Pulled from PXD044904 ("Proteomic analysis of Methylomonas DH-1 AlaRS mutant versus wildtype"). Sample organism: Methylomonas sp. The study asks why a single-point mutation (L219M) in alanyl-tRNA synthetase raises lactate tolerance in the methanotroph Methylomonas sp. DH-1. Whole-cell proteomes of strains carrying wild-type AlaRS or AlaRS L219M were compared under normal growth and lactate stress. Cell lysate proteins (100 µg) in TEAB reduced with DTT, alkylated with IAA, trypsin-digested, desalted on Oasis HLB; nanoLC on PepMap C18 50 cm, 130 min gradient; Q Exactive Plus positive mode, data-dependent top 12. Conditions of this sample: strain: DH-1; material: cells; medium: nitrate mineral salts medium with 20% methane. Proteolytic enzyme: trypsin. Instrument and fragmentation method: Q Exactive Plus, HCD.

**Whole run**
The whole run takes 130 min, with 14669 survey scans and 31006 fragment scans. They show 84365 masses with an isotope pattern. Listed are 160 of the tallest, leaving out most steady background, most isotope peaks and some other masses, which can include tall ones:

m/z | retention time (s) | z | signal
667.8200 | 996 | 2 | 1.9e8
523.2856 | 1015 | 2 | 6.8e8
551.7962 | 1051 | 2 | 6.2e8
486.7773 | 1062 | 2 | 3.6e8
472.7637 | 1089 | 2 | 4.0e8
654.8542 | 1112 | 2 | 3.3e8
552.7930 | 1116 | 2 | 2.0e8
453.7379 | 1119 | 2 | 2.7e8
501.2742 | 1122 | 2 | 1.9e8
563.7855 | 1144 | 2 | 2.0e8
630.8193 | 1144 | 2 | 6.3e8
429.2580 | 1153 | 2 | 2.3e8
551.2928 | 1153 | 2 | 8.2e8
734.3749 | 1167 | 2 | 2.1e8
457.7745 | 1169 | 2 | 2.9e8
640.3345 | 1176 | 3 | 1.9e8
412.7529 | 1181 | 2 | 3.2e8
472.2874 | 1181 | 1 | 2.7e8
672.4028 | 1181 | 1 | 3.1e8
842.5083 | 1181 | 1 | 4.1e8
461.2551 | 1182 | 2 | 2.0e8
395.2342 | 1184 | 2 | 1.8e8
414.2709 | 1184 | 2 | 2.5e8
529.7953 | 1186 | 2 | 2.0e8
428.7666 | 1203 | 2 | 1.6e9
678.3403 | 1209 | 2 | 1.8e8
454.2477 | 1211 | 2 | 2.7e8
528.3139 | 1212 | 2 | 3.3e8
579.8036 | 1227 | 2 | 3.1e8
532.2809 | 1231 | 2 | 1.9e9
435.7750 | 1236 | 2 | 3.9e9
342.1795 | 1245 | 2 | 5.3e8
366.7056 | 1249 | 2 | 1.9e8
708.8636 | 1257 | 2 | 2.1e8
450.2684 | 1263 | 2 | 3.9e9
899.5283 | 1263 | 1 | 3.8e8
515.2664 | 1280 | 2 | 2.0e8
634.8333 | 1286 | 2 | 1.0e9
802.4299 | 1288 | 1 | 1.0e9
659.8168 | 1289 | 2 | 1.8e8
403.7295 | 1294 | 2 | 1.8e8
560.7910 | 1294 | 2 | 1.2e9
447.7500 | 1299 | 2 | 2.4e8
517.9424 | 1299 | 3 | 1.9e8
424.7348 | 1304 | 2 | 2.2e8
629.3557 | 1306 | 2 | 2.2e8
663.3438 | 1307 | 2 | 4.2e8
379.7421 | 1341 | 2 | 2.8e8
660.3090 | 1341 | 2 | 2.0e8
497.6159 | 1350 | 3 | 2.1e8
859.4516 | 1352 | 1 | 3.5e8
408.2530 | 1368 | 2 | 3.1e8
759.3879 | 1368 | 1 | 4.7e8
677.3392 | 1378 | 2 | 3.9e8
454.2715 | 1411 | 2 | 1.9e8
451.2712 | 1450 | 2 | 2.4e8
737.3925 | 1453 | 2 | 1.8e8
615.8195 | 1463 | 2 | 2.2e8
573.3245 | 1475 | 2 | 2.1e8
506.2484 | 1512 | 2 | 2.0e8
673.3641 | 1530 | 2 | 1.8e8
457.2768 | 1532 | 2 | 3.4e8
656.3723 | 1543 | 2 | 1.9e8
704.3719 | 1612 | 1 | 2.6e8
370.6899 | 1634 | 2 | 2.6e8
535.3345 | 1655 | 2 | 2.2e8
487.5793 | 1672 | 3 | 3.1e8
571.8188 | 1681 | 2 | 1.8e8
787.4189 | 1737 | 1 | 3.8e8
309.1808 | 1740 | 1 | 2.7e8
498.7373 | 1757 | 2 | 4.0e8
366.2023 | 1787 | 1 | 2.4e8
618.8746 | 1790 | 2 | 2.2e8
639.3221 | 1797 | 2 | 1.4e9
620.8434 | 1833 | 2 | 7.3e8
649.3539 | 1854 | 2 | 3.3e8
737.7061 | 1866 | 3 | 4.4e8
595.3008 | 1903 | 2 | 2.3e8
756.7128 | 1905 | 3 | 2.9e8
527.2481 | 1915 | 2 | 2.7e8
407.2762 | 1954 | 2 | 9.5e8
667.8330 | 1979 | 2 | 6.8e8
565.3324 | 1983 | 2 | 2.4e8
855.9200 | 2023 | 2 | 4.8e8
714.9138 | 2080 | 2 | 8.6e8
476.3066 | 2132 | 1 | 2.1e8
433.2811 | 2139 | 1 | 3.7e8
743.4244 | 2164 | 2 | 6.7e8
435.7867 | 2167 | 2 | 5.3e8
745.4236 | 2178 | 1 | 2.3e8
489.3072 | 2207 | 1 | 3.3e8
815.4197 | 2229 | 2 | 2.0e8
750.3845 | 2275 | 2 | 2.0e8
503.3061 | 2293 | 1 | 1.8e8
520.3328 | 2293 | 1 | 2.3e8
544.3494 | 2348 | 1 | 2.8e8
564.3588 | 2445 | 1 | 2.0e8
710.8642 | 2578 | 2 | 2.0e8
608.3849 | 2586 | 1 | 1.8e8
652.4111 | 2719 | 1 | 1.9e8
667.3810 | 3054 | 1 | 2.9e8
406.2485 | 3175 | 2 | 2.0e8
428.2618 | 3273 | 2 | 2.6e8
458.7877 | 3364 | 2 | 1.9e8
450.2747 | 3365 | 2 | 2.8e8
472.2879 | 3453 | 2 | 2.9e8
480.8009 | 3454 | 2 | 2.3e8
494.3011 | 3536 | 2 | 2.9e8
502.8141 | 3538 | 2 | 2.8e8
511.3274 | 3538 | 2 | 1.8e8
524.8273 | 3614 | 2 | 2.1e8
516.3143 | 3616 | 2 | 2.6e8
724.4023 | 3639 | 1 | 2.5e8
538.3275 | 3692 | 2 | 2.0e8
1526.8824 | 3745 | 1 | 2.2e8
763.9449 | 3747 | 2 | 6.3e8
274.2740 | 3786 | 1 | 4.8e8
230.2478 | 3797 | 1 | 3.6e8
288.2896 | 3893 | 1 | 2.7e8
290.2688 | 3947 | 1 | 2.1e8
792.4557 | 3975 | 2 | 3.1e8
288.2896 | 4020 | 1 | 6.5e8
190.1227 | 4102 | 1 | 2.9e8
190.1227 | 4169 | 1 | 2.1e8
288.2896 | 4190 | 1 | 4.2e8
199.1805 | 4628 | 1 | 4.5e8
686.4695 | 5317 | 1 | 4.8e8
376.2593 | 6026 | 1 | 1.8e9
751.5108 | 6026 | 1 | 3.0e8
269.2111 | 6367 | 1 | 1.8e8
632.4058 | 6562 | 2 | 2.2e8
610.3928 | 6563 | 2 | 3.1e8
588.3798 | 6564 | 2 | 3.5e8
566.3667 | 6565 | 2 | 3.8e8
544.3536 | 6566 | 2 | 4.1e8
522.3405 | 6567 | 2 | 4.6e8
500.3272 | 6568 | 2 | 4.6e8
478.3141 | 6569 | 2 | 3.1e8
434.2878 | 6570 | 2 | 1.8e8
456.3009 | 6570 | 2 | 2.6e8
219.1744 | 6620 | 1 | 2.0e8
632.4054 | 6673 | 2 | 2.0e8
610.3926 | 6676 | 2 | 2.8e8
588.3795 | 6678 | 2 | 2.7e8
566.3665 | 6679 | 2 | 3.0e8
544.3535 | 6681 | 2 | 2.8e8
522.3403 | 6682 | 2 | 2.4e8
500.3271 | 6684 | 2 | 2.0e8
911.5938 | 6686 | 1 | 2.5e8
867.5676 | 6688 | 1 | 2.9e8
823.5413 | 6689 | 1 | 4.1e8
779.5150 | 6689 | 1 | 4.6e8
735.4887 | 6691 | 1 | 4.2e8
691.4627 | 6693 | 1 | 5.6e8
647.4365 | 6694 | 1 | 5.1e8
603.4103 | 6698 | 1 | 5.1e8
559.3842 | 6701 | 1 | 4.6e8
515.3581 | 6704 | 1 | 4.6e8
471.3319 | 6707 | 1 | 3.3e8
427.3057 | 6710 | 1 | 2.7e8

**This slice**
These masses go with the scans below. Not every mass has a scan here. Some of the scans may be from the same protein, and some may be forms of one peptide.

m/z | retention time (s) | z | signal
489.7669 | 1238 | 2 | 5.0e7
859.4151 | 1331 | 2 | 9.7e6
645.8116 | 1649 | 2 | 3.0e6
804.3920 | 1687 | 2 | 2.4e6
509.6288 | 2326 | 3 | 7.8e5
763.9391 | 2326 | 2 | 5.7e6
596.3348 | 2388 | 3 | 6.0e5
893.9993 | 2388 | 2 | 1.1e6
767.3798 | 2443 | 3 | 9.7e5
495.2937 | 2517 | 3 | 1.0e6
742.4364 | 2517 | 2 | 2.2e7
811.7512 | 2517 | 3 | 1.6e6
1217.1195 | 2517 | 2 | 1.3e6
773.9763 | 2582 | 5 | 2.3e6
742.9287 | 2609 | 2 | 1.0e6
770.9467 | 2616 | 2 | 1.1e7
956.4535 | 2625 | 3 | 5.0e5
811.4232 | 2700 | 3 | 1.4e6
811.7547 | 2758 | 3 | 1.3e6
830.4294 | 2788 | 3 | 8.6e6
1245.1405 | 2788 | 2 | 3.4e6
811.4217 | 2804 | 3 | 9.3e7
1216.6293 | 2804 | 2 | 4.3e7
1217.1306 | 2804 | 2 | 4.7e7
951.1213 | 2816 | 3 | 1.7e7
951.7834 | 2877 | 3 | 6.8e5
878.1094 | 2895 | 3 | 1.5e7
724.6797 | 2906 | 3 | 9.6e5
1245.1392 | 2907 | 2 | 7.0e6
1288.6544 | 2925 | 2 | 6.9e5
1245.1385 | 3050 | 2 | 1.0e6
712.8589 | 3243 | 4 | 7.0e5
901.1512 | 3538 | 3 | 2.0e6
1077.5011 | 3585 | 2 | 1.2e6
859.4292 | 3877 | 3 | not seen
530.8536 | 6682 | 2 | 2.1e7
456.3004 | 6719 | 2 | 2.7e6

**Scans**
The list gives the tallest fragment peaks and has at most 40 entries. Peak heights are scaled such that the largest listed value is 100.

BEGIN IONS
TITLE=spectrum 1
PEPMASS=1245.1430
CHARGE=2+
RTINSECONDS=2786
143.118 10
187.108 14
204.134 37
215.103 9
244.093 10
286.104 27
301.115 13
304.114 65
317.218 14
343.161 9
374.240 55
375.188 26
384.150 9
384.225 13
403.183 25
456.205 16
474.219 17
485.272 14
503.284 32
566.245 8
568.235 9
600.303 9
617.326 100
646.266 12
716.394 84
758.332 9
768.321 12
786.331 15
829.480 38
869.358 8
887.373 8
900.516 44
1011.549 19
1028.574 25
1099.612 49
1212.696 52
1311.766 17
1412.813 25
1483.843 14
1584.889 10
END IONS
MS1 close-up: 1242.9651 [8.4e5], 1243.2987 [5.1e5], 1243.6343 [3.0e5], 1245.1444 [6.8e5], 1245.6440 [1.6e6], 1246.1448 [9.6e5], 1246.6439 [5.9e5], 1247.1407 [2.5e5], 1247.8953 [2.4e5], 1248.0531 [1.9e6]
Call: none found

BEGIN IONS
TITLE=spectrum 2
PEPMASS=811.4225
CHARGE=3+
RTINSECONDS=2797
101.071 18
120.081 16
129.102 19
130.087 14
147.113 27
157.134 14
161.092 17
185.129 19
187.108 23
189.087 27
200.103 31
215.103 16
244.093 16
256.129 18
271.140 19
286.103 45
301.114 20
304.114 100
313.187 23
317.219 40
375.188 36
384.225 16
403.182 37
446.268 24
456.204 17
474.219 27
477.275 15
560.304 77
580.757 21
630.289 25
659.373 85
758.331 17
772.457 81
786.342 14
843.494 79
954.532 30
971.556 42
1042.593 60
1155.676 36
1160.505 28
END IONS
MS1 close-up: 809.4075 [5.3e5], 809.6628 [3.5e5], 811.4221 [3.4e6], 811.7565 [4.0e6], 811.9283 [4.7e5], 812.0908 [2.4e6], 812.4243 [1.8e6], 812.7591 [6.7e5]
Call: TSDVAGDGTTTATVLAQAIVNEGLK, 99%
Protein: Chaperonin GroEL (groEL, A0A177N0W5, Methylomonas koyamae)
Ion assignments: 147.113 y1; 317.219 y3; 560.304 y5; 659.373 y6; 772.457 y7; 843.494 y8; 971.556 y9; 1042.593 y10; 1155.676 y11; 189.087 b2; 304.114 b3; 403.182 b4; 474.219 b5; 129.102 y1-H2O; 130.087 y1-NH3; 954.532 y9-NH3; 477.275 y9-H2O 2+; 286.103 b3-H2O; 456.204 b5-H2O; 1160.505 b13-H2O; 161.092 a2; 375.188 a4; 157.134 internal LA-CO; 185.129 internal LA; 187.108 internal DV-CO; 200.103 internal AQ; 215.103 internal DV; 244.093 internal NE; 271.140 internal AQA; 301.114 internal NEG; 313.187 internal LAQ; 384.225 internal LAQA; 101.071 imm. Q

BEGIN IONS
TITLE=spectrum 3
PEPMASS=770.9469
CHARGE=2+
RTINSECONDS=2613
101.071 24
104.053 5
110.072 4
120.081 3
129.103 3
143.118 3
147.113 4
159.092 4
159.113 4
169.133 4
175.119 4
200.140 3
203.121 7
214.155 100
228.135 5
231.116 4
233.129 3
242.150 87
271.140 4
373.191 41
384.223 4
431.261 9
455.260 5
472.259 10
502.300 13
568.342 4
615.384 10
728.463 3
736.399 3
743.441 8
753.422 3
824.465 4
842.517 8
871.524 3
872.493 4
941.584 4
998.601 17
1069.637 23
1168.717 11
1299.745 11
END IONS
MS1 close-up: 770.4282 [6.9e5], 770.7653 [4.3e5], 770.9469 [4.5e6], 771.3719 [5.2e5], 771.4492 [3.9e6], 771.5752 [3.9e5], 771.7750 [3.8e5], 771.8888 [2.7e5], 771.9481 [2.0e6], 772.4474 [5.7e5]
Call: [Carbamidomethyl]-ALMVAGVNILANAVK, 70%; another sequence or form, 30%
Protein: Chaperonin GroEL (groEL, A0A177N0W5, Methylomonas koyamae), if the peptide is right
Ion assignments: 147.113 y1; 431.261 y4; 502.300 y5; 615.384 y6; 728.463 y7; 842.517 y8; 941.584 y9; 998.601 y10; 1069.637 y11; 1299.745 y13; 242.150 b2; 373.191 b3; 472.259 b4; 129.103 y1-H2O; 101.071 a1; 214.155 a2; 200.140 internal NI-CO; 203.121 internal MV-CO; 228.135 internal NI; 231.116 internal MV; 271.140 internal GVN; 384.223 internal GVNI; 104.053 imm. M

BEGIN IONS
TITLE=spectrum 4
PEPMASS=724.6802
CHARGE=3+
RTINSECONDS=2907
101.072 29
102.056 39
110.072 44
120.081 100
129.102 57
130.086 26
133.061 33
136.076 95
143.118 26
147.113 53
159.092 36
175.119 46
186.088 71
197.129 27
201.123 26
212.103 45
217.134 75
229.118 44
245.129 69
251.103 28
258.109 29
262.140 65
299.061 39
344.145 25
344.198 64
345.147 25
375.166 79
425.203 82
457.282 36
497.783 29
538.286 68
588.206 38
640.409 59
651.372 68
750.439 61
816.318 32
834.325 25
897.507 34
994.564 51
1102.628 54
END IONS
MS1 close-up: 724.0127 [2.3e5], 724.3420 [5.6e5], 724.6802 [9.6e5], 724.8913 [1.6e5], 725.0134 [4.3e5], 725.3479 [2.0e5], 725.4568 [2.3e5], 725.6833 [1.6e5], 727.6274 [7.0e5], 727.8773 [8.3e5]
Call: QENM[Oxidation]SVELDDPFVLLYDK at M+1, 99%
Protein: a variant or close relative of Chaperonin GroEL (groEL, A0A177N0W5, Methylomonas koyamae)
Ion assignments: 147.113 y1; 262.140 y2; 425.203 y3; 538.286 y4; 651.372 y5; 750.439 y6; 897.507 y7; 994.564 y8; 497.783 y8 2+; 258.109 b2; 834.325 b7; 129.102 y1-H2O; 130.086 y1-NH3; 588.206 b5-H2O; 816.318 b7-H2O; 101.072 a1; 201.123 internal VE-CO; 217.134 internal PF-CO; 229.118 internal VE; 245.129 internal PF; 344.145 internal LDD; 344.198 internal PFV; 457.282 internal PFVL; 102.056 imm. E; 120.081 imm. F; 136.076 imm. Y

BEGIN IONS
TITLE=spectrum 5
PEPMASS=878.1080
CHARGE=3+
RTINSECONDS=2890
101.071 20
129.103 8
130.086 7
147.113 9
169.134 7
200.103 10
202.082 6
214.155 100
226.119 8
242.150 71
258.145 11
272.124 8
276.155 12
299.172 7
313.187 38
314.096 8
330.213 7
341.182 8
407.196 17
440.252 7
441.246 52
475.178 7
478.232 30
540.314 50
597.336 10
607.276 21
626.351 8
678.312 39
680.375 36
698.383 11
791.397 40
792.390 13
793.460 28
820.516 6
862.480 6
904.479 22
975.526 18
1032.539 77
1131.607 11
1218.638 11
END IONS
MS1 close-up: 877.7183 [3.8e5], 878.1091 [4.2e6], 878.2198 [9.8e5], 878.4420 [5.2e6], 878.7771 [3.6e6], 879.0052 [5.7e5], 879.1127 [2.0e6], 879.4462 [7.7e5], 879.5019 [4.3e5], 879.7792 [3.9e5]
Call: [Carbamidomethyl]-AIAQVGTISANSDESVGAIIAEAMEK, 75%; another sequence or form, 25%
Protein: Chaperonin GroEL (groEL, A0A177N0W5, Methylomonas koyamae), if the peptide is right
Ion assignments: 147.113 y1; 276.155 y2; 407.196 y3; 478.232 y4; 607.276 y5; 678.312 y6; 791.397 y7; 904.479 y8; 975.526 y9; 1032.539 y10; 1131.607 y11; 1218.638 y12; 242.150 b2; 313.187 b3; 441.246 b4; 540.314 b5; 597.336 b6; 698.383 b7; 129.103 y1-H2O; 130.086 y1-NH3; 258.145 y2-H2O; 680.375 b7-H2O; 793.460 b8-H2O; 101.071 a1; 214.155 a2; 200.103 internal AQ; 202.082 internal NS; 272.124 internal AEA; 299.172 internal AQV

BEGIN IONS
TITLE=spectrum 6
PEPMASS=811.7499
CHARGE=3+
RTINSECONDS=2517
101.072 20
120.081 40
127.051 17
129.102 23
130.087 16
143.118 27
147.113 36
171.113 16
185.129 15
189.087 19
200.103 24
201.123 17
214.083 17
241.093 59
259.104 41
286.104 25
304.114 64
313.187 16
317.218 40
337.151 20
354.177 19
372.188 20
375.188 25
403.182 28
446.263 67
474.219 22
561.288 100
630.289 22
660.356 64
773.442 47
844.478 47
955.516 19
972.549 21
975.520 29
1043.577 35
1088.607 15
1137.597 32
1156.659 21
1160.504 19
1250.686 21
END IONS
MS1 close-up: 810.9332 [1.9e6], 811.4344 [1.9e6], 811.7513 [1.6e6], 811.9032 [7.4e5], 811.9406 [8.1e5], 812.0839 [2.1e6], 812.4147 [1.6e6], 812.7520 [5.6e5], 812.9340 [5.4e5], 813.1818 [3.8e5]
Compared with scan 2, the neutral mass is about 0.98 Da heavier. Recurring here: scan 2's b2, b3, b4, b5, y1 and y3. Shifted by that mass: that scan's y5 to 561.288, y6 to 660.356, y7 to 773.442, y8 to 844.478, y10 to 1043.577.
Call: TSDVAGDGTTTATVLAQAIVN[Deamidated]EGLK, 99%
Protein: Chaperonin GroEL (groEL, A0A177N0W5, Methylomonas koyamae)
Ion assignments: 147.113 y1; 317.218 y3; 446.263 y4; 561.288 y5; 660.356 y6; 773.442 y7; 844.478 y8; 1043.577 y10; 1156.659 y11; 189.087 b2; 304.114 b3; 403.182 b4; 474.219 b5; 129.102 y1-H2O; 130.087 y1-NH3; 955.516 y9-NH3; 286.104 b3-H2O; 1160.504 b13-H2O; 375.188 a4; 143.118 internal VA-CO; 171.113 internal VA; 185.129 internal LA; 200.103 internal AQ; 201.123 internal TV; 313.187 internal LAQ; 101.072 imm. Q

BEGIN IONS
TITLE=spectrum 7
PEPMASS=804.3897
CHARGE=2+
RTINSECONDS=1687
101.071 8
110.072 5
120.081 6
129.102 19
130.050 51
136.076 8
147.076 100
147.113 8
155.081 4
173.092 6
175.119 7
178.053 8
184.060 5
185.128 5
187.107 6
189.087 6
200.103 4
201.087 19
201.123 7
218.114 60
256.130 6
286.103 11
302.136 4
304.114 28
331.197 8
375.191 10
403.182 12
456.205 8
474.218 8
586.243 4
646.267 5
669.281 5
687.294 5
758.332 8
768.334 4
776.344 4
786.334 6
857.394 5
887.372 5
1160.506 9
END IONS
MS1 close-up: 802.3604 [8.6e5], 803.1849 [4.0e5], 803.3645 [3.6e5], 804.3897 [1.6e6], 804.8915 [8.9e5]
Compared with scan 2, this peptide measures about 824.48 Da lighter. Shared peaks include that scan's b2, b3, b4 and b5. Shifted by that mass: that scan's y9 to 147.076 (y1 here), y10 to 218.114 (y2 here), y11 to 331.197 (y3 here).
Call: TSDVAGDGTTTATVLAQ, 99%
Protein: Chaperonin GroEL (groEL, A0A177N0W5, Methylomonas koyamae)
Ion assignments: 147.076 y1; 218.114 y2; 331.197 y3; 189.087 b2; 304.114 b3; 403.182 b4; 474.218 b5; 646.267 b7; 130.050 y1-NH3; 200.103 y2-H2O; 201.087 y2-NH3; 286.103 b3-H2O; 456.205 b5-H2O; 786.334 b9-H2O; 887.372 b10-H2O; 1160.506 b13-H2O; 155.081 internal TA-H2O; 173.092 internal TA; 185.128 internal LA; 201.123 internal TV; 302.136 internal SDV; 101.071 imm. Q

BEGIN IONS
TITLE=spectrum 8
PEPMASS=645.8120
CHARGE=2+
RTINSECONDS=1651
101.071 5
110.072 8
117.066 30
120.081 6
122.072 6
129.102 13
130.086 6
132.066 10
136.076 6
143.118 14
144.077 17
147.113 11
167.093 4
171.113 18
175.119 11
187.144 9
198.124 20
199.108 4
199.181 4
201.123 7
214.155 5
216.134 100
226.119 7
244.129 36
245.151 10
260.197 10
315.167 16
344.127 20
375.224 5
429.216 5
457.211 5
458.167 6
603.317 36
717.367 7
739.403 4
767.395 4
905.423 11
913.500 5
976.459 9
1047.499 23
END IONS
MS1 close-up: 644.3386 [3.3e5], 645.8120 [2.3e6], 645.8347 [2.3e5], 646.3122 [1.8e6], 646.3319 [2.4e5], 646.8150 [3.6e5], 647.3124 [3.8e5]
Call: [Carbamidomethyl]-SVAAGMNPMDLK, 65%; another sequence or form, 35%
Protein: Chaperonin GroEL (groEL, A0A177N0W5, Methylomonas koyamae), if the peptide is right
Ion assignments: 147.113 y1; 260.197 y2; 375.224 y3; 603.317 y5; 717.367 y6; 905.423 y8; 976.459 y9; 1047.499 y10; 244.129 b2; 315.167 b3; 129.102 y1-H2O; 130.086 y1-NH3; 226.119 b2-H2O; 117.066 a1; 216.134 a2; 143.118 internal VA-CO; 171.113 internal VA; 344.127 internal PMD; 457.211 internal PMDL; 458.167 internal NPMD

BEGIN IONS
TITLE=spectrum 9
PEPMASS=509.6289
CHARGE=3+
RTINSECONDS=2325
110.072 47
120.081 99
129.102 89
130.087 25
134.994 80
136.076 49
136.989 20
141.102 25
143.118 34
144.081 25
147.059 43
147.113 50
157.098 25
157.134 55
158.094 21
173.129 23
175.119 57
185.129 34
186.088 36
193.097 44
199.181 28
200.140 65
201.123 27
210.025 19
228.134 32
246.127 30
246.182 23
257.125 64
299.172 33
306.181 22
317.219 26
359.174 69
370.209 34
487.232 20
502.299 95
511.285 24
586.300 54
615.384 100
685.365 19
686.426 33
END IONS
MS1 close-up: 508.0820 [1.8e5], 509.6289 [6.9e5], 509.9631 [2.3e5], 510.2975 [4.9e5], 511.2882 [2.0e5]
Call: [Carbamyl]-ALMVAGVNILANAVK, 85%; another sequence or form, 15%
Protein: Chaperonin GroEL (groEL, A0A177N0W5, Methylomonas koyamae)
Ion assignments: 147.113 y1; 246.182 y2; 317.219 y3; 502.299 y5; 615.384 y6; 228.134 b2; 359.174 b3; 586.300 b6; 685.365 b7; 129.102 y1-H2O; 130.087 y1-NH3; 200.140 a2; 257.125 internal ANA; 299.172 internal LAN; 370.209 internal LANA

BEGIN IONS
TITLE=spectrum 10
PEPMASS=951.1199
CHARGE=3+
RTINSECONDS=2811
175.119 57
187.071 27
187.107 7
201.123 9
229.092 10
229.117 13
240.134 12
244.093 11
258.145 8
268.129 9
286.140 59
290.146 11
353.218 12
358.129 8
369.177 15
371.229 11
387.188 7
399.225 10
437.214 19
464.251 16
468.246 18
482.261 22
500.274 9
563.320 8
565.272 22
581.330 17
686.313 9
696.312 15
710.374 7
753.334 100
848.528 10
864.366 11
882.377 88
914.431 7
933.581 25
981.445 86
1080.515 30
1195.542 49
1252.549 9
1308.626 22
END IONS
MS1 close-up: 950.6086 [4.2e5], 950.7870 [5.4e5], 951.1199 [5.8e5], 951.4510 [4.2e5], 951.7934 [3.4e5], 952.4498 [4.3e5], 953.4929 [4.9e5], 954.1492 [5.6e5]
Call: EGVITVEEGTGLNNELDVVEGMQFDR at M+1, 55%; EGVITVEEGTGLENDLDVVEGMQFDR, 30%
Protein: Chaperonin GroEL (groEL, A0A177N0W5, Methylomonas koyamae), if the peptide is right
Ion assignments, taking the likeliest candidate: 175.119 y1; 290.146 y2; 437.214 y3; 565.272 y4; 696.312 y5; 753.334 y6; 882.377 y7; 981.445 y8; 1080.515 y9; 1195.542 y10; 1308.626 y11; 187.071 b2; 286.140 b3; 399.225 b4; 500.274 b5; 864.366 y7-H2O; 268.129 b3-H2O; 482.261 b5-H2O; 581.330 b6-H2O; 710.374 b7-H2O; 258.145 a3; 371.229 a4; 201.123 internal TV; 229.092 internal NN; 229.117 internal VE; 244.093 internal NE

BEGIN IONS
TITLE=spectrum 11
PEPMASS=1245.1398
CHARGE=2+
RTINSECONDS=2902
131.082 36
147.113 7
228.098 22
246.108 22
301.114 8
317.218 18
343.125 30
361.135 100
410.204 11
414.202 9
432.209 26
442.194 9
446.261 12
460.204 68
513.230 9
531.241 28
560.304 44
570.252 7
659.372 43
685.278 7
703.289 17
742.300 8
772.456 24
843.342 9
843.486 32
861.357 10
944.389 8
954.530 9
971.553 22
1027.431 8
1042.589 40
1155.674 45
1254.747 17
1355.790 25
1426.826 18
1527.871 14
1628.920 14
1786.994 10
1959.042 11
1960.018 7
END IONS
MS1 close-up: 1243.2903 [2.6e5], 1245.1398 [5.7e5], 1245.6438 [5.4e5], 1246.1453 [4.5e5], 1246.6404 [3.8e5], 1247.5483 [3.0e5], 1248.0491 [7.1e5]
Relative to scan 2, this peptide measures about 57.02 Da heavier. Recurring here: scan 2's y3, y5, y6, y7, y8, y9, y10 and y11. Moved by the same mass: that scan's b2 to 246.108, b3 to 361.135, b4 to 460.204, b5 to 531.241.
Call: [Carbamidomethyl]-TSDVAGDGTTTATVLAQAIVNEGLK, 70%; another sequence or form, 30%
Protein: Chaperonin GroEL (groEL, A0A177N0W5, Methylomonas koyamae), if the peptide is right
Ion assignments: 147.113 y1; 317.218 y3; 446.261 y4; 560.304 y5; 659.372 y6; 772.456 y7; 843.486 y8; 971.553 y9; 1042.589 y10; 1155.674 y11; 1254.747 y12; 1355.790 y13; 1426.826 y14; 1527.871 y15; 1628.920 y16; 1786.994 y18; 1959.042 y20; 246.108 b2; 361.135 b3; 460.204 b4; 531.241 b5; 703.289 b7; 861.357 b9; 954.530 y9-NH3; 228.098 b2-H2O; 343.125 b3-H2O; 442.194 b4-H2O; 513.230 b5-H2O; 570.252 b6-H2O; 685.278 b7-H2O; 742.300 b8-H2O; 843.342 b9-H2O; 944.389 b10-H2O; 131.082 a1; 432.209 a4; 301.114 internal NEG

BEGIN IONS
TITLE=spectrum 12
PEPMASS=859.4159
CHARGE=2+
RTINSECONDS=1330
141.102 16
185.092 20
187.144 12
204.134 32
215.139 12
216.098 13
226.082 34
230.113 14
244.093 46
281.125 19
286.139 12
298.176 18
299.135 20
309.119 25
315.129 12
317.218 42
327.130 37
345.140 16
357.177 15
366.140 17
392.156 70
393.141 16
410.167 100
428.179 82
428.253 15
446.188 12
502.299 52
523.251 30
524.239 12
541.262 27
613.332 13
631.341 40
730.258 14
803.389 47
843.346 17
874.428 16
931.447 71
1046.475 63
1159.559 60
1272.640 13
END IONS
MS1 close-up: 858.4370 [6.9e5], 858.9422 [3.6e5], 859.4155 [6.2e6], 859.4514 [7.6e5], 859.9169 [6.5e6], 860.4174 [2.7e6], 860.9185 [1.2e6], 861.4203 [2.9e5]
Call: ENTTIIDGAGNEDQIK, 99%
Protein: a variant or close relative of Chaperonin GroEL (groEL, A0A177N0W5, Methylomonas koyamae)
Ion assignments: 803.389 y7; 874.428 y8; 931.447 y9; 1046.475 y10; 1159.559 y11; 1272.640 y12; 244.093 b2; 345.140 b3; 446.188 b4; 226.082 b2-H2O; 327.130 b3-H2O; 428.179 b4-H2O; 541.262 b5-H2O; 216.098 a2; 187.144 internal TI-CO; 215.139 internal TI; 286.139 internal IDG; 357.177 internal DQI

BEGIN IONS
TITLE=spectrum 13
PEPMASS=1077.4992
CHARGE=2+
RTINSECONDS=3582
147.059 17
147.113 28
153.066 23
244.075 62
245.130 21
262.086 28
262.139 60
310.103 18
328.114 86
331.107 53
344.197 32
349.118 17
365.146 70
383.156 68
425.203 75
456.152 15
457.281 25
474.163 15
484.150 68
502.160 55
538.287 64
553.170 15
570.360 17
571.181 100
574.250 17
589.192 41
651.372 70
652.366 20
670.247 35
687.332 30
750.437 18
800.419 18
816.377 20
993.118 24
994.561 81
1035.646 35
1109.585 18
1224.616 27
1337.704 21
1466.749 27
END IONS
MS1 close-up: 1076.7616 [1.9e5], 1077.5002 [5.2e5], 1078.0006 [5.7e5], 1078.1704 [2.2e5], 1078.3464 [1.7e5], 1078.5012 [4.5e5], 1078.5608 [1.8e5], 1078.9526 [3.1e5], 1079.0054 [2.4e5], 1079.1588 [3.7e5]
Call: [Gln->pyro-Glu]-QENM[Oxidation]SVELDDPFVLLYDK, 99%
Protein: a variant or close relative of Chaperonin GroEL (groEL, A0A177N0W5, Methylomonas koyamae)
Ion assignments: 147.113 y1; 262.139 y2; 425.203 y3; 538.287 y4; 651.372 y5; 750.437 y6; 994.561 y8; 1109.585 y9; 1224.616 y10; 1337.704 y11; 1466.749 y12; 502.160 b4; 589.192 b5; 484.150 b4-H2O; 571.181 b5-H2O; 670.247 b6-H2O; 474.163 a4; 245.130 internal PF; 262.086 internal NM[Oxidation]; 328.114 internal DDP; 331.107 internal NM[Oxidation]S-H2O; 344.197 internal PFV; 349.118 internal NM[Oxidation]S; 457.281 internal PFVL

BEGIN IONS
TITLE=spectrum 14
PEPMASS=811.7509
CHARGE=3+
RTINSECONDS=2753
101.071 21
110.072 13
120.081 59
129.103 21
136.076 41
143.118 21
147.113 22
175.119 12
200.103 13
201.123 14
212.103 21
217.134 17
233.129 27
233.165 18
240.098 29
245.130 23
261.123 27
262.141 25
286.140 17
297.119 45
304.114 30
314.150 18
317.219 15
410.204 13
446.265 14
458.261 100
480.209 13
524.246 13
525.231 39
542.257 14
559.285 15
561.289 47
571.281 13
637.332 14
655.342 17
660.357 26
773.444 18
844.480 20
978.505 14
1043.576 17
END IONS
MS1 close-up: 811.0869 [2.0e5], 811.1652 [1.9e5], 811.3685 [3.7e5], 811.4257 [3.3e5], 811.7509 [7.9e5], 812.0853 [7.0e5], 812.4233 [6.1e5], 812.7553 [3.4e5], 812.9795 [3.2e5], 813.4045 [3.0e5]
The same precursor as scan 6, but 4 min later. The peaks in common include that scan's y1, y3, y4, y5, y6, y7, y8 and y10.
Call: TSDVAGDGTTTATVLAQAIVN[Deamidated]EGLK, 90%
Protein: Chaperonin GroEL (groEL, A0A177N0W5, Methylomonas koyamae)
Ion assignments: 147.113 y1; 317.219 y3; 446.265 y4; 561.289 y5; 660.357 y6; 773.444 y7; 844.480 y8; 1043.576 y10; 304.114 b3; 129.103 y1-H2O; 286.140 internal DVA; 101.071 imm. Q

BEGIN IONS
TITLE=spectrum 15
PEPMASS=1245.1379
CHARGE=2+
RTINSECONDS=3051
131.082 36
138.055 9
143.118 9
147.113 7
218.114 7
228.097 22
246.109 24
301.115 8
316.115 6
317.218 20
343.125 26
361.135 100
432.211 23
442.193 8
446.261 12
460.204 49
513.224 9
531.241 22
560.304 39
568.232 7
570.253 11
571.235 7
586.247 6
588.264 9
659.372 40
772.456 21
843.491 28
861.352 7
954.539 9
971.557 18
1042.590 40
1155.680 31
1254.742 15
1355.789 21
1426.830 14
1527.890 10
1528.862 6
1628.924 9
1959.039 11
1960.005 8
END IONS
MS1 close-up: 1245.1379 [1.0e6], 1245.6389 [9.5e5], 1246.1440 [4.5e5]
Against scan 2, this peptide measures about 57.02 Da heavier. The peaks in common include that scan's y3, y5, y6, y7, y8, y9, y10 and y11. Shifted by that mass: that scan's b2 to 246.109, b3 to 361.135, b4 to 460.204, b5 to 531.241.
Call: [Carbamidomethyl]-TSDVAGDGTTTATVLAQAIVNEGLK, 70%; another sequence or form, 30%
Protein: Chaperonin GroEL (groEL, A0A177N0W5, Methylomonas koyamae), if the peptide is right
Ion assignments: 147.113 y1; 317.218 y3; 446.261 y4; 560.304 y5; 659.372 y6; 772.456 y7; 843.491 y8; 971.557 y9; 1042.590 y10; 1155.680 y11; 1254.742 y12; 1355.789 y13; 1426.830 y14; 1628.924 y16; 1959.039 y20; 246.109 b2; 361.135 b3; 460.204 b4; 531.241 b5; 588.264 b6; 861.352 b9; 228.097 b2-H2O; 343.125 b3-H2O; 442.193 b4-H2O; 570.253 b6-H2O; 131.082 a1; 218.114 a2; 432.211 a4; 301.115 internal NEG

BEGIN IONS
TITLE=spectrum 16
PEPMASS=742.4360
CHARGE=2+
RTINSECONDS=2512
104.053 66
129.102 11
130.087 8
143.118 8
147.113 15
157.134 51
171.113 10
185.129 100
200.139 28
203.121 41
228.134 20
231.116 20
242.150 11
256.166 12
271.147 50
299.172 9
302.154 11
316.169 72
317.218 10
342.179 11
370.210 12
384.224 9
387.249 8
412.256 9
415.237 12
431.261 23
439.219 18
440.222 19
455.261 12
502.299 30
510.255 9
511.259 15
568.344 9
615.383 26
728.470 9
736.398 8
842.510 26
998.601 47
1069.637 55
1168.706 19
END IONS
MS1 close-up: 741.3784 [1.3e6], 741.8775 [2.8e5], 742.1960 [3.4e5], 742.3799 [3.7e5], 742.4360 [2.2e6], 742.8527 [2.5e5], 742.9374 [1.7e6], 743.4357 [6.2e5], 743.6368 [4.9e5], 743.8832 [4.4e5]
Compared with scan 9, this peptide measures about 43.01 Da lighter. Shared peaks include that scan's y1, y3, y5 and y6. Shifted by that mass: scan 9's b2 to 185.129, b3 to 316.169.
Call: ALMVAGVNILANAVK, 99%
Protein: Chaperonin GroEL (groEL, A0A177N0W5, Methylomonas koyamae)
Ion assignments: 147.113 y1; 317.218 y3; 431.261 y4; 502.299 y5; 615.383 y6; 728.470 y7; 842.510 y8; 998.601 y10; 1069.637 y11; 1168.706 y12; 185.129 b2; 316.169 b3; 415.237 b4; 129.102 y1-H2O; 130.087 y1-NH3; 157.134 a2; 143.118 internal VA-CO; 171.113 internal VA; 200.139 internal NI-CO; 203.121 internal MV-CO; 228.134 internal NI; 231.116 internal MV; 299.172 internal LAN; 302.154 internal MVA; 342.179 internal AGVN; 370.210 internal LANA; 384.224 internal GVNI; 412.256 internal NILA; 104.053 imm. M

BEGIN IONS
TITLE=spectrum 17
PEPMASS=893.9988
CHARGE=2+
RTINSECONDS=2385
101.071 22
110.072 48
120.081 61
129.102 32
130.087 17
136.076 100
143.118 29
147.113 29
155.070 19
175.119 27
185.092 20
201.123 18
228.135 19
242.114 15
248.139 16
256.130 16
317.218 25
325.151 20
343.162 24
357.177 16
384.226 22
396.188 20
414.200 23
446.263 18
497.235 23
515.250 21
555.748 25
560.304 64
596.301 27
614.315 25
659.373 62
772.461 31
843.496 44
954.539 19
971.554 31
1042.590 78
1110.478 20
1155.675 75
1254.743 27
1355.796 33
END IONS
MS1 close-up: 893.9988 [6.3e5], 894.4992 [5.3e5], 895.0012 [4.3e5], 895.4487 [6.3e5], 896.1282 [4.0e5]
Relative to scan 2, this peptide measures about 645.26 Da lighter. Recurring here: scan 2's y3, y5, y6, y7, y8, y9, y10 and y11.
Call: GTTTATVLAQAIVNEGLK, 99%
Protein: Chaperonin GroEL (groEL, A0A177N0W5, Methylomonas koyamae)
Ion assignments: 147.113 y1; 317.218 y3; 446.263 y4; 560.304 y5; 659.373 y6; 772.461 y7; 843.496 y8; 971.554 y9; 1042.590 y10; 1155.675 y11; 1254.743 y12; 1355.796 y13; 129.102 y1-H2O; 130.087 y1-NH3; 242.114 b3-H2O; 343.162 b4-H2O; 414.200 b5-H2O; 515.250 b6-H2O; 614.315 b7-H2O; 201.123 internal TV; 384.226 internal LAQA; 101.071 imm. Q

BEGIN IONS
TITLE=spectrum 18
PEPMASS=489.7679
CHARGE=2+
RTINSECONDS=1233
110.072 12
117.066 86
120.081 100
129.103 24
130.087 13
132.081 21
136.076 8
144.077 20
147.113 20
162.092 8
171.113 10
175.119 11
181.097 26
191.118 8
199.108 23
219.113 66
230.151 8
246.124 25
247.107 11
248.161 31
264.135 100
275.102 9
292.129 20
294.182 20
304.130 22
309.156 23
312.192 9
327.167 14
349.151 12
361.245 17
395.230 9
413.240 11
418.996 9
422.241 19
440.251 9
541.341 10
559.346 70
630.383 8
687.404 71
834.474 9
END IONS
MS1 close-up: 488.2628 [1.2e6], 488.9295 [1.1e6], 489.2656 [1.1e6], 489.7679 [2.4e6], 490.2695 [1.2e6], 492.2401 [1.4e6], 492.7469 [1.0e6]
Call: [Carbamidomethyl]-SFGAPTITK, 80%; another sequence or form, 20%
Protein: Chaperonin GroEL (groEL, A0A177N0W5, Methylomonas koyamae), if the peptide is right
Ion assignments: 147.113 y1; 248.161 y2; 361.245 y3; 559.346 y5; 630.383 y6; 687.404 y7; 834.474 y8; 292.129 b2; 349.151 b3; 129.103 y1-H2O; 130.087 y1-NH3; 230.151 y2-H2O; 541.341 y5-H2O; 117.066 a1; 264.135 a2; 171.113 internal PT-CO; 181.097 internal PT-H2O; 199.108 internal PT; 294.182 internal PTI-H2O; 312.192 internal PTI; 327.167 internal GAPT; 413.240 internal PTIT; 120.081 imm. F

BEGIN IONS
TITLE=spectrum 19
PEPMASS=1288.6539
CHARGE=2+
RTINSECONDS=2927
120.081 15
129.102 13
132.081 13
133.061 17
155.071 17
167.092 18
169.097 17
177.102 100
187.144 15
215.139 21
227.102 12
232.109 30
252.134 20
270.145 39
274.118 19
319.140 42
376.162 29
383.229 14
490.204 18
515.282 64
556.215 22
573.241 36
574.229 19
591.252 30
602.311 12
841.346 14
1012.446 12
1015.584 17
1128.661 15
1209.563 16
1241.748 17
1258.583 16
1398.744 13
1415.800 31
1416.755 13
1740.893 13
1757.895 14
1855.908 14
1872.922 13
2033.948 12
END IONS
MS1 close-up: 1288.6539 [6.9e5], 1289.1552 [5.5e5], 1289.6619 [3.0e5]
Call: none found

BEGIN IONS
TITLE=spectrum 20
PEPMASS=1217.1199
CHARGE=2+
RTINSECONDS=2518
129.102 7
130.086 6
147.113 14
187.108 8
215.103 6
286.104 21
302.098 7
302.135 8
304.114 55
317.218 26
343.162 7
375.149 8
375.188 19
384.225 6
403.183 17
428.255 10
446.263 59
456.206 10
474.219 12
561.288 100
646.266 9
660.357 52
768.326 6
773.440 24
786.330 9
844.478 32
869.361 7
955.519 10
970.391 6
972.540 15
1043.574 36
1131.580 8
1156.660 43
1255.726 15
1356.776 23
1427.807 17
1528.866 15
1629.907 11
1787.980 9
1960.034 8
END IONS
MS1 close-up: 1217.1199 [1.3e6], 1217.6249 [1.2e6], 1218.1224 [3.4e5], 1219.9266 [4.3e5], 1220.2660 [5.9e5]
Same neutral mass as scan 6, at another charge and at about the same time. Shared peaks include that scan's y3, y4, y5, y6, y7, y8, y10 and y11.
Call: TSDVAGDGTTTATVLAQAIVN[Deamidated]EGLK, 99%
Protein: Chaperonin GroEL (groEL, A0A177N0W5, Methylomonas koyamae)
Ion assignments: 147.113 y1; 317.218 y3; 446.263 y4; 561.288 y5; 660.357 y6; 773.440 y7; 844.478 y8; 972.540 y9; 1043.574 y10; 1156.660 y11; 1255.726 y12; 1356.776 y13; 1427.807 y14; 1528.866 y15; 1629.907 y16; 1787.980 y18; 1960.034 y20; 304.114 b3; 403.183 b4; 474.219 b5; 646.266 b7; 129.102 y1-H2O; 130.086 y1-NH3; 428.255 y4-H2O; 955.519 y9-NH3; 286.104 b3-H2O; 456.206 b5-H2O; 786.330 b9-H2O; 375.188 a4; 187.108 internal DV-CO; 215.103 internal DV; 302.098 internal N[Deamidated]EG; 302.135 internal SDV; 343.162 internal DVAG; 375.149 internal DGTT; 384.225 internal LAQA

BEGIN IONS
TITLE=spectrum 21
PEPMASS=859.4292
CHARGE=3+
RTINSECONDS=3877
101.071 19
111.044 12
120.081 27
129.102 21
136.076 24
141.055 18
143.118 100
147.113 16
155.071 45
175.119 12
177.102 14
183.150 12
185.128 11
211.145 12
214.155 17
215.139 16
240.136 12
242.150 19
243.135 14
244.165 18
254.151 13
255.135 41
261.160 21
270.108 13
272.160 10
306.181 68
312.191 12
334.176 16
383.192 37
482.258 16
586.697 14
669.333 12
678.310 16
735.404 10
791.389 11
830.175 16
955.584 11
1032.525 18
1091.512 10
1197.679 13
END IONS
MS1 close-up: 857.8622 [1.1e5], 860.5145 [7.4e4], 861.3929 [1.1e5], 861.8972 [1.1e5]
Call: AIAQVGTISAN[Deamidated]SDESVGAIIAEAMEK, 50%; AIAQ[Deamidated]VGTISANSDESVGAIIAEAMEK, 10%; another sequence or form, 40%
Protein: Chaperonin GroEL (groEL, A0A177N0W5, Methylomonas koyamae), if the peptide is right
Ion assignments, taking the likeliest candidate: 147.113 y1; 678.310 y6; 791.389 y7; 1032.525 y10; 185.128 b2; 129.102 y1-H2O; 101.071 imm. Q

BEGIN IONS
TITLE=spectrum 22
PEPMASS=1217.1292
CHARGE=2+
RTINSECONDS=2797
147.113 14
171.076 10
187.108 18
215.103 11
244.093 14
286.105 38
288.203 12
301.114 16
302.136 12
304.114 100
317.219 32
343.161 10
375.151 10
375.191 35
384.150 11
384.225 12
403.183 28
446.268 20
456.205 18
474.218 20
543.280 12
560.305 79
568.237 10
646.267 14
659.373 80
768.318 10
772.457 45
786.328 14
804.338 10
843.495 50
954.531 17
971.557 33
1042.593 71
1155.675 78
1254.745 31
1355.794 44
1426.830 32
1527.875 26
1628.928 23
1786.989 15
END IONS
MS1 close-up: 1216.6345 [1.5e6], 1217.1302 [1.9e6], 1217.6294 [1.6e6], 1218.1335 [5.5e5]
Call: TSDVAGDGTTTATVLAQAIVNEGLK at M+1, 99%
Protein: Chaperonin GroEL (groEL, A0A177N0W5, Methylomonas koyamae)
Ion assignments: 147.113 y1; 317.219 y3; 560.305 y5; 659.373 y6; 772.457 y7; 843.495 y8; 971.557 y9; 1042.593 y10; 1155.675 y11; 1254.745 y12; 1355.794 y13; 1426.830 y14; 1527.875 y15; 1628.928 y16; 1786.989 y18; 304.114 b3; 403.183 b4; 474.218 b5; 646.267 b7; 804.338 b9; 543.280 y5-NH3; 954.531 y9-NH3; 171.076 b2-H2O; 286.105 b3-H2O; 456.205 b5-H2O; 786.328 b9-H2O; 375.191 a4; 187.108 internal DV-CO; 215.103 internal DV; 244.093 internal NE; 301.114 internal NEG; 302.136 internal SDV; 343.161 internal VNE; 375.151 internal DGTT; 384.225 internal LAQA

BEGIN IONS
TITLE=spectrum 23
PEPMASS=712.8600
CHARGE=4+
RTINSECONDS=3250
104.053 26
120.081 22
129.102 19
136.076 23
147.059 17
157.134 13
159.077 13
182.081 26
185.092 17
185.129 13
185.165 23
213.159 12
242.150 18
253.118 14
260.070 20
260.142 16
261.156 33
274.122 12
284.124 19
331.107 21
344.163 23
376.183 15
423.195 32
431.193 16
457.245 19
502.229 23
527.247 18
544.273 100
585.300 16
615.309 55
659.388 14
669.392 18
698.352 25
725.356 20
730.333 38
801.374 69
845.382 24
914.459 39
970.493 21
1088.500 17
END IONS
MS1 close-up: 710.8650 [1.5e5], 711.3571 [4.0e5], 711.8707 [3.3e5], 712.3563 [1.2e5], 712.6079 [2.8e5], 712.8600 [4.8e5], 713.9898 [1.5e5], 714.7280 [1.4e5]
Call: SALQNAASVAGLMITTEVM[Oxidation]IADSPAENK, 30%; SALQNAASVAGLM[Oxidation]ITTEVMIADSPAENK, 20%; another sequence or form, 50%
Protein: a variant or close relative of Chaperonin GroEL (groEL, A0A177N0W5, Methylomonas koyamae), if the peptide is right
Ion assignments, taking the likeliest candidate: 261.156 y2; 159.077 b2; 585.300 b6; 970.493 b11; 129.102 y1-H2O; 725.356 b8-H2O; 104.053 imm. M

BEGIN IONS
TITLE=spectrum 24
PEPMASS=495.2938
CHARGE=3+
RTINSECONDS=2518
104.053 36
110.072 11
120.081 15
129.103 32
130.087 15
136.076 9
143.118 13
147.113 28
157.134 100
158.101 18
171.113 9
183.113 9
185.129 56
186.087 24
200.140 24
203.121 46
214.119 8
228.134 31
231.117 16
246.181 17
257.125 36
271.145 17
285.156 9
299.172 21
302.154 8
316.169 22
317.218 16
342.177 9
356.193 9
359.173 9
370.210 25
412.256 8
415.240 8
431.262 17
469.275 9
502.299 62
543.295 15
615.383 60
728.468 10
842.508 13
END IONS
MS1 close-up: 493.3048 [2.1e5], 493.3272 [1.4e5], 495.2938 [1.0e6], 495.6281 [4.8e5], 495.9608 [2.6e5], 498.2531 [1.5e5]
Same neutral mass as scan 16, at another charge and at about the same time. Recurring here: scan 16's b4, y1, y3, y4, y5, y6, y7 and y8.
Call: ALMVAGVNILANAVK, 99%
Protein: Chaperonin GroEL (groEL, A0A177N0W5, Methylomonas koyamae)
Ion assignments: 147.113 y1; 246.181 y2; 317.218 y3; 431.262 y4; 502.299 y5; 615.383 y6; 728.468 y7; 842.508 y8; 185.129 b2; 316.169 b3; 415.240 b4; 543.295 b6; 129.103 y1-H2O; 130.087 y1-NH3; 157.134 a2; 143.118 internal VA-CO; 171.113 internal VA; 186.087 internal AN; 200.140 internal NI-CO; 203.121 internal MV-CO; 214.119 internal VN; 228.134 internal NI; 231.117 internal MV; 257.125 internal ANA; 285.156 internal NAV; 299.172 internal LAN; 302.154 internal MVA; 342.177 internal AGVN; 356.193 internal ANAV; 359.173 internal MVAG; 370.210 internal LANA; 412.256 internal NILA; 104.053 imm. M

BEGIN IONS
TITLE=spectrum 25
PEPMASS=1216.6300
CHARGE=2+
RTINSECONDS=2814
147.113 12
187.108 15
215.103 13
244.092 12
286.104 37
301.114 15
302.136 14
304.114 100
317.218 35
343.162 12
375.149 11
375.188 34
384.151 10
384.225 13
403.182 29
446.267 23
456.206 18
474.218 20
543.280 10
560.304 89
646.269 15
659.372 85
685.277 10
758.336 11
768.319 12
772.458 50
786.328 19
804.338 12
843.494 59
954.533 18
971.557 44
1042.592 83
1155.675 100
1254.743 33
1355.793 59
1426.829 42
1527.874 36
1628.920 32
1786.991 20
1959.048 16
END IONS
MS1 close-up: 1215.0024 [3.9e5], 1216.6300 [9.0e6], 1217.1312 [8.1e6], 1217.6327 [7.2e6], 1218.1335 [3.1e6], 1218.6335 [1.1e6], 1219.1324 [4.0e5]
The same neutral mass as scan 2, at another charge and at about the same time. The peaks in common include that scan's y3, y5, y6, y7, y8, y9, y10 and y11.
Call: TSDVAGDGTTTATVLAQAIVNEGLK, 99%
Protein: Chaperonin GroEL (groEL, A0A177N0W5, Methylomonas koyamae)
Ion assignments: 147.113 y1; 317.218 y3; 560.304 y5; 659.372 y6; 772.458 y7; 843.494 y8; 971.557 y9; 1042.592 y10; 1155.675 y11; 1254.743 y12; 1355.793 y13; 1426.829 y14; 1527.874 y15; 1628.920 y16; 1786.991 y18; 1959.048 y20; 304.114 b3; 403.182 b4; 474.218 b5; 646.269 b7; 804.338 b9; 543.280 y5-NH3; 954.533 y9-NH3; 286.104 b3-H2O; 456.206 b5-H2O; 685.277 b8-H2O; 786.328 b9-H2O; 375.188 a4; 187.108 internal DV-CO; 215.103 internal DV; 244.092 internal NE; 301.114 internal NEG; 302.136 internal SDV; 343.162 internal VNE; 375.149 internal DGTT; 384.225 internal LAQA

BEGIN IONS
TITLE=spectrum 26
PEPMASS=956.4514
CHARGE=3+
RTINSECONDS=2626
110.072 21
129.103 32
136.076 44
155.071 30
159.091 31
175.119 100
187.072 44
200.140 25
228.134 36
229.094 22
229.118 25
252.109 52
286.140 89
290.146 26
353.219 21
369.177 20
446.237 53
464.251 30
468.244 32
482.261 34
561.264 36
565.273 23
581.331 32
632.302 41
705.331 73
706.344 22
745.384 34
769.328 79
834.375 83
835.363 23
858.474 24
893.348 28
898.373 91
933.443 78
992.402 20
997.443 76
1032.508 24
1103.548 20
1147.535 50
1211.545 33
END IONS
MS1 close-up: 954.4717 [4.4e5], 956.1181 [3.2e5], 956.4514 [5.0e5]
Call: EGVITVEEGTGLENDLDVVEGM[Oxidation]QFDR, 55%; EGVITVEEGTGLNNELDVVEGM[Oxidation]QFDR at M+1, 35%
Protein: a variant or close relative of Chaperonin GroEL (groEL, A0A177N0W5, Methylomonas koyamae), if the peptide is right
Ion assignments, taking the likeliest candidate: 175.119 y1; 290.146 y2; 565.273 y4; 769.328 y6; 898.373 y7; 997.443 y8; 1211.545 y10; 187.072 b2; 286.140 b3; 705.331 y6-CH4SO; 834.375 y7-CH4SO; 933.443 y8-CH4SO; 1032.508 y9-CH4SO; 1147.535 y10-CH4SO; 482.261 b5-H2O; 581.331 b6-H2O

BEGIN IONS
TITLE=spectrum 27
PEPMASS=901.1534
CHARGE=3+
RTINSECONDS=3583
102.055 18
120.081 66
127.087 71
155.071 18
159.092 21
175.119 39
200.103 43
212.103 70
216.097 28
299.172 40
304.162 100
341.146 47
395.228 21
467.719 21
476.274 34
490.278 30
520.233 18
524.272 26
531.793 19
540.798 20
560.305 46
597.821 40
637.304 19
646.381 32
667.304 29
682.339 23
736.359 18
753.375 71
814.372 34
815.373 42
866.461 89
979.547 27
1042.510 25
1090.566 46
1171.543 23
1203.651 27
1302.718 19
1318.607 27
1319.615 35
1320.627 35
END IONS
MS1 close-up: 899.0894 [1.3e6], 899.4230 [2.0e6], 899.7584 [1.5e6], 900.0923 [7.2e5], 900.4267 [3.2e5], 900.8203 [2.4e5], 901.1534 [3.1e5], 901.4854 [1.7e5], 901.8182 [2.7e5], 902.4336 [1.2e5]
Call: KAMLEDIAVLTGGVVISEEVGLSLEK at M+1, 60%; another sequence or form, 40%
Protein: a variant or close relative of Chaperonin GroEL (groEL, A0A177N0W5, Methylomonas koyamae), if the peptide is right
Ion assignments: 476.274 y4; 646.381 y6; 1090.566 y10; 1203.651 y11; 1302.718 y12; 102.055 imm. E

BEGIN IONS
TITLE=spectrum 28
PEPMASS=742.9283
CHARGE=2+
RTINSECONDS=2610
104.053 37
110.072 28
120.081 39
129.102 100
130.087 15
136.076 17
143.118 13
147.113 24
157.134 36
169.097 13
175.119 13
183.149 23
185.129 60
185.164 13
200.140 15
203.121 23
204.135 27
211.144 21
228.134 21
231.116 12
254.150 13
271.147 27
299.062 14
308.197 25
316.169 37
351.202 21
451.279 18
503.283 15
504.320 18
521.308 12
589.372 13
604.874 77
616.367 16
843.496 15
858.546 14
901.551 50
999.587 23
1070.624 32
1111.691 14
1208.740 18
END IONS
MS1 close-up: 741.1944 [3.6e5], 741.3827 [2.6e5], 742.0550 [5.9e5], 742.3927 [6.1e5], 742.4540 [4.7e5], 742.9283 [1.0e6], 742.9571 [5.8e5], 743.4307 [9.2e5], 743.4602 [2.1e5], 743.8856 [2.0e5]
Relative to scan 24, the neutral mass is about 0.98 Da heavier. Recurring here: scan 24's b2, b3 and y1. Moved by the same mass: scan 24's y5 to 503.283, y6 to 616.367, y8 to 843.496.
Call: ALMVAGVNILAN[Deamidated]AVK, 90%
Protein: Chaperonin GroEL (groEL, A0A177N0W5, Methylomonas koyamae)
Ion assignments: 147.113 y1; 503.283 y5; 616.367 y6; 843.496 y8; 999.587 y10; 1070.624 y11; 185.129 b2; 316.169 b3; 129.102 y1-H2O; 130.087 y1-NH3; 157.134 a2; 228.134 internal VAG; 104.053 imm. M

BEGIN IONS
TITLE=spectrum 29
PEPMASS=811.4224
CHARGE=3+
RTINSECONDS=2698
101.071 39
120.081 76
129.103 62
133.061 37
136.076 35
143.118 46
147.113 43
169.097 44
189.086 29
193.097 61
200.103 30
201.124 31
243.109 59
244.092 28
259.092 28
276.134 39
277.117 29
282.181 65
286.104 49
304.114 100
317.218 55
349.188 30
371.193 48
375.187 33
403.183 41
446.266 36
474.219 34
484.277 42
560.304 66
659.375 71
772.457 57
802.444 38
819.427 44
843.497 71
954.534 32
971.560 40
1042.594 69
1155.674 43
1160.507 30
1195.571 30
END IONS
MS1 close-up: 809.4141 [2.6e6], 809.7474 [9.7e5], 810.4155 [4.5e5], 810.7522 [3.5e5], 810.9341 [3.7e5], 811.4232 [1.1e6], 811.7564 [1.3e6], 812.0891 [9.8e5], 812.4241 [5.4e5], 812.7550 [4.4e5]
Same neutral mass as scan 25, at another charge, but 2 min earlier. Recurring here: that scan's y3, y5, y6, y7, y8, y9, y10 and y11.
Call: TSDVAGDGTTTATVLAQAIVNEGLK, 99%
Protein: Chaperonin GroEL (groEL, A0A177N0W5, Methylomonas koyamae)
Ion assignments: 147.113 y1; 317.218 y3; 446.266 y4; 560.304 y5; 659.375 y6; 772.457 y7; 843.497 y8; 971.560 y9; 1042.594 y10; 1155.674 y11; 189.086 b2; 304.114 b3; 403.183 b4; 474.219 b5; 129.103 y1-H2O; 954.534 y9-NH3; 286.104 b3-H2O; 1160.507 b13-H2O; 375.187 a4; 200.103 internal AQ; 201.124 internal TV; 244.092 internal NE; 101.071 imm. Q

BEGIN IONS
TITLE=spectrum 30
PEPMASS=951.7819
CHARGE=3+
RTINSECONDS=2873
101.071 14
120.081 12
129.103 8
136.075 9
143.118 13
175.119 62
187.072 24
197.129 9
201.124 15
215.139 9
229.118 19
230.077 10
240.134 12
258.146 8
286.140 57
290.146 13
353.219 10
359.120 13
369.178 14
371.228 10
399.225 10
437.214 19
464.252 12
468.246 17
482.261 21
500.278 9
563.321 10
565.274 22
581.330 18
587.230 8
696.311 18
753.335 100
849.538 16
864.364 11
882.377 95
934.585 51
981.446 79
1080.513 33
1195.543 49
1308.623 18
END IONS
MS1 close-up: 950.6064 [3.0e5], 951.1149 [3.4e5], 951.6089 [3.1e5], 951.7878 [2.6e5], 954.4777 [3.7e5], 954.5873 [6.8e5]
Call: EGVITVEEGTGLENDLDVVEGMQFDR at M+2, 95%
Protein: a variant or close relative of Chaperonin GroEL (groEL, A0A177N0W5, Methylomonas koyamae)
Ion assignments: 175.119 y1; 290.146 y2; 437.214 y3; 565.274 y4; 696.311 y5; 753.335 y6; 882.377 y7; 981.446 y8; 1080.513 y9; 1195.543 y10; 1308.623 y11; 187.072 b2; 286.140 b3; 399.225 b4; 864.364 y7-H2O; 482.261 b5-H2O; 581.330 b6-H2O; 258.146 a3; 371.228 a4; 197.129 internal IT-H2O; 201.124 internal TV; 215.139 internal IT; 229.118 internal VE; 230.077 internal ND; 359.120 internal END; 101.071 imm. Q; 120.081 imm. F

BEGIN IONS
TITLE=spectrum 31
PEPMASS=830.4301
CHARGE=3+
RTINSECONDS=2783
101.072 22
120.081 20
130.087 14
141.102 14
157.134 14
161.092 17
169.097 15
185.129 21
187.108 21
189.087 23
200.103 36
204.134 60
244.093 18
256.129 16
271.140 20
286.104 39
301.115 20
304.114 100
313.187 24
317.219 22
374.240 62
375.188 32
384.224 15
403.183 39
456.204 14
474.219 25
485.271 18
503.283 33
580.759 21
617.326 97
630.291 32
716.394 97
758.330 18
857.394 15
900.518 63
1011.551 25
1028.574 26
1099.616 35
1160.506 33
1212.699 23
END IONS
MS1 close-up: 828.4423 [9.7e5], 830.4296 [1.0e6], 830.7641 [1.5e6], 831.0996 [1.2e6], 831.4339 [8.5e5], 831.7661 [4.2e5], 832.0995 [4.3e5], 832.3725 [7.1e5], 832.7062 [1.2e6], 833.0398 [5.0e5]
Call: no confident match

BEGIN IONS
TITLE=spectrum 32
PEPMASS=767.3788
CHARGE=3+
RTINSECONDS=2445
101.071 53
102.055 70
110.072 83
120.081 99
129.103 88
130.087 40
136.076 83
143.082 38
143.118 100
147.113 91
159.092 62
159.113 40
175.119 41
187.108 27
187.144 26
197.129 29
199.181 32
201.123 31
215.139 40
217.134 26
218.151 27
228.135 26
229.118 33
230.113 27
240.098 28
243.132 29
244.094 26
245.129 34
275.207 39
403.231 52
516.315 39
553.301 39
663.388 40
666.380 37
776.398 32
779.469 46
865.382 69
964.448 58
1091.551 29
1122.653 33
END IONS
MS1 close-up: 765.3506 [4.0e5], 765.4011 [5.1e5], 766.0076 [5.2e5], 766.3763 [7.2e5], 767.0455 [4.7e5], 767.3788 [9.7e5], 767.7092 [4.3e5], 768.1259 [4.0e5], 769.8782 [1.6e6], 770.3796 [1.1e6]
Call: QENM[Oxidation]SVELDDPFVLLYDKK at M+1, 90%
Protein: a variant or close relative of Chaperonin GroEL (groEL, A0A177N0W5, Methylomonas koyamae)
Ion assignments: 147.113 y1; 275.207 y2; 553.301 y4; 666.380 y5; 779.469 y6; 1122.653 y9; 129.103 y1-H2O; 130.087 y1-NH3; 187.108 y3-NH3 2+; 240.098 b2-H2O; 101.071 a1; 230.113 a2; 102.055 imm. E; 120.081 imm. F; 136.076 imm. Y

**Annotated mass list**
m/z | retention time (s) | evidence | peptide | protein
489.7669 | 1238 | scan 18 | [Carbamidomethyl]-SFGAPTITK (uncertain) | groEL, if the peptide is right
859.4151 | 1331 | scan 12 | ENTTIIDGAGNEDQIK | a variant or close relative of groEL
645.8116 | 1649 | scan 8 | [Carbamidomethyl]-SVAAGMNPMDLK (uncertain) | groEL, if the peptide is right
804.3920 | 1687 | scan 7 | TSDVAGDGTTTATVLAQ | groEL
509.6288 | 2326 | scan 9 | [Carbamyl]-ALMVAGVNILANAVK | groEL
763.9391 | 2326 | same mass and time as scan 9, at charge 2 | [Carbamyl]-ALMVAGVNILANAVK | groEL
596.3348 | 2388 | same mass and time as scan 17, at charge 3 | GTTTATVLAQAIVNEGLK | groEL
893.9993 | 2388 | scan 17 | GTTTATVLAQAIVNEGLK | groEL
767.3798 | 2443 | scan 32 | QENM[Oxidation]SVELDDPFVLLYDKK at M+1 | a variant or close relative of groEL
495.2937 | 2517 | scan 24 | ALMVAGVNILANAVK | groEL
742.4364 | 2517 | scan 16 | ALMVAGVNILANAVK | groEL
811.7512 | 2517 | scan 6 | TSDVAGDGTTTATVLAQAIVN[Deamidated]EGLK | groEL
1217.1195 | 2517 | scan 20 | TSDVAGDGTTTATVLAQAIVN[Deamidated]EGLK | groEL
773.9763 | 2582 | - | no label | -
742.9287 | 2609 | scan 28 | ALMVAGVNILAN[Deamidated]AVK | groEL
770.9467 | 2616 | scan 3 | [Carbamidomethyl]-ALMVAGVNILANAVK (uncertain) | groEL, if the peptide is right
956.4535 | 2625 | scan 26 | EGVITVEEGTGLENDLDVVEGM[Oxidation]QFDR (uncertain) | a variant or close relative of groEL, if the peptide is right
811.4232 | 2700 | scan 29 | TSDVAGDGTTTATVLAQAIVNEGLK | groEL
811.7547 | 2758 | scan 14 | TSDVAGDGTTTATVLAQAIVN[Deamidated]EGLK | groEL
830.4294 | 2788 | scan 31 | no label | -
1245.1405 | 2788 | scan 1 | no label | -
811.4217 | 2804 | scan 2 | TSDVAGDGTTTATVLAQAIVNEGLK | groEL
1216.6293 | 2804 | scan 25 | TSDVAGDGTTTATVLAQAIVNEGLK | groEL
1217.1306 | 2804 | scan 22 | TSDVAGDGTTTATVLAQAIVNEGLK at M+1 | groEL
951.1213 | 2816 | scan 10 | EGVITVEEGTGLNNELDVVEGMQFDR at M+1 (uncertain) | groEL, if the peptide is right
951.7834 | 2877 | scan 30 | EGVITVEEGTGLENDLDVVEGMQFDR at M+2 | a variant or close relative of groEL
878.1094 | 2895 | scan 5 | [Carbamidomethyl]-AIAQVGTISANSDESVGAIIAEAMEK (uncertain) | groEL, if the peptide is right
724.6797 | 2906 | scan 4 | QENM[Oxidation]SVELDDPFVLLYDK at M+1 | a variant or close relative of groEL
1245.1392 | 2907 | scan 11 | [Carbamidomethyl]-TSDVAGDGTTTATVLAQAIVNEGLK (uncertain) | groEL, if the peptide is right
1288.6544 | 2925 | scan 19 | no label | -
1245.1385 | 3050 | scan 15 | [Carbamidomethyl]-TSDVAGDGTTTATVLAQAIVNEGLK (uncertain) | groEL, if the peptide is right
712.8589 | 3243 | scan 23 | SALQNAASVAGLMITTEVM[Oxidation]IADSPAENK (only a guess) | a variant or close relative of groEL, if the peptide is right
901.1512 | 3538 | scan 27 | KAMLEDIAVLTGGVVISEEVGLSLEK at M+1 (uncertain) | a variant or close relative of groEL, if the peptide is right
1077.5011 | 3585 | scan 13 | [Gln->pyro-Glu]-QENM[Oxidation]SVELDDPFVLLYDK | a variant or close relative of groEL
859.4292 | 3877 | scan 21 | AIAQVGTISAN[Deamidated]SDESVGAIIAEAMEK (only a guess) | groEL, if the peptide is right
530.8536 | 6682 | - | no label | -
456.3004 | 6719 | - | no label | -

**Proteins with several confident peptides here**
- Scans 2, 4, 6, 7, 9, 12, 13, 14, 16, 17, 20, 22, 24, 25, 28, 29, 30 and 32: 8 peptides of Chaperonin GroEL (groEL, A0A177N0W5, Methylomonas koyamae) or of its close relatives. Scans 3, 5, 8, 10, 11, 15, 18, 21, 23, 26 and 27 may belong here too.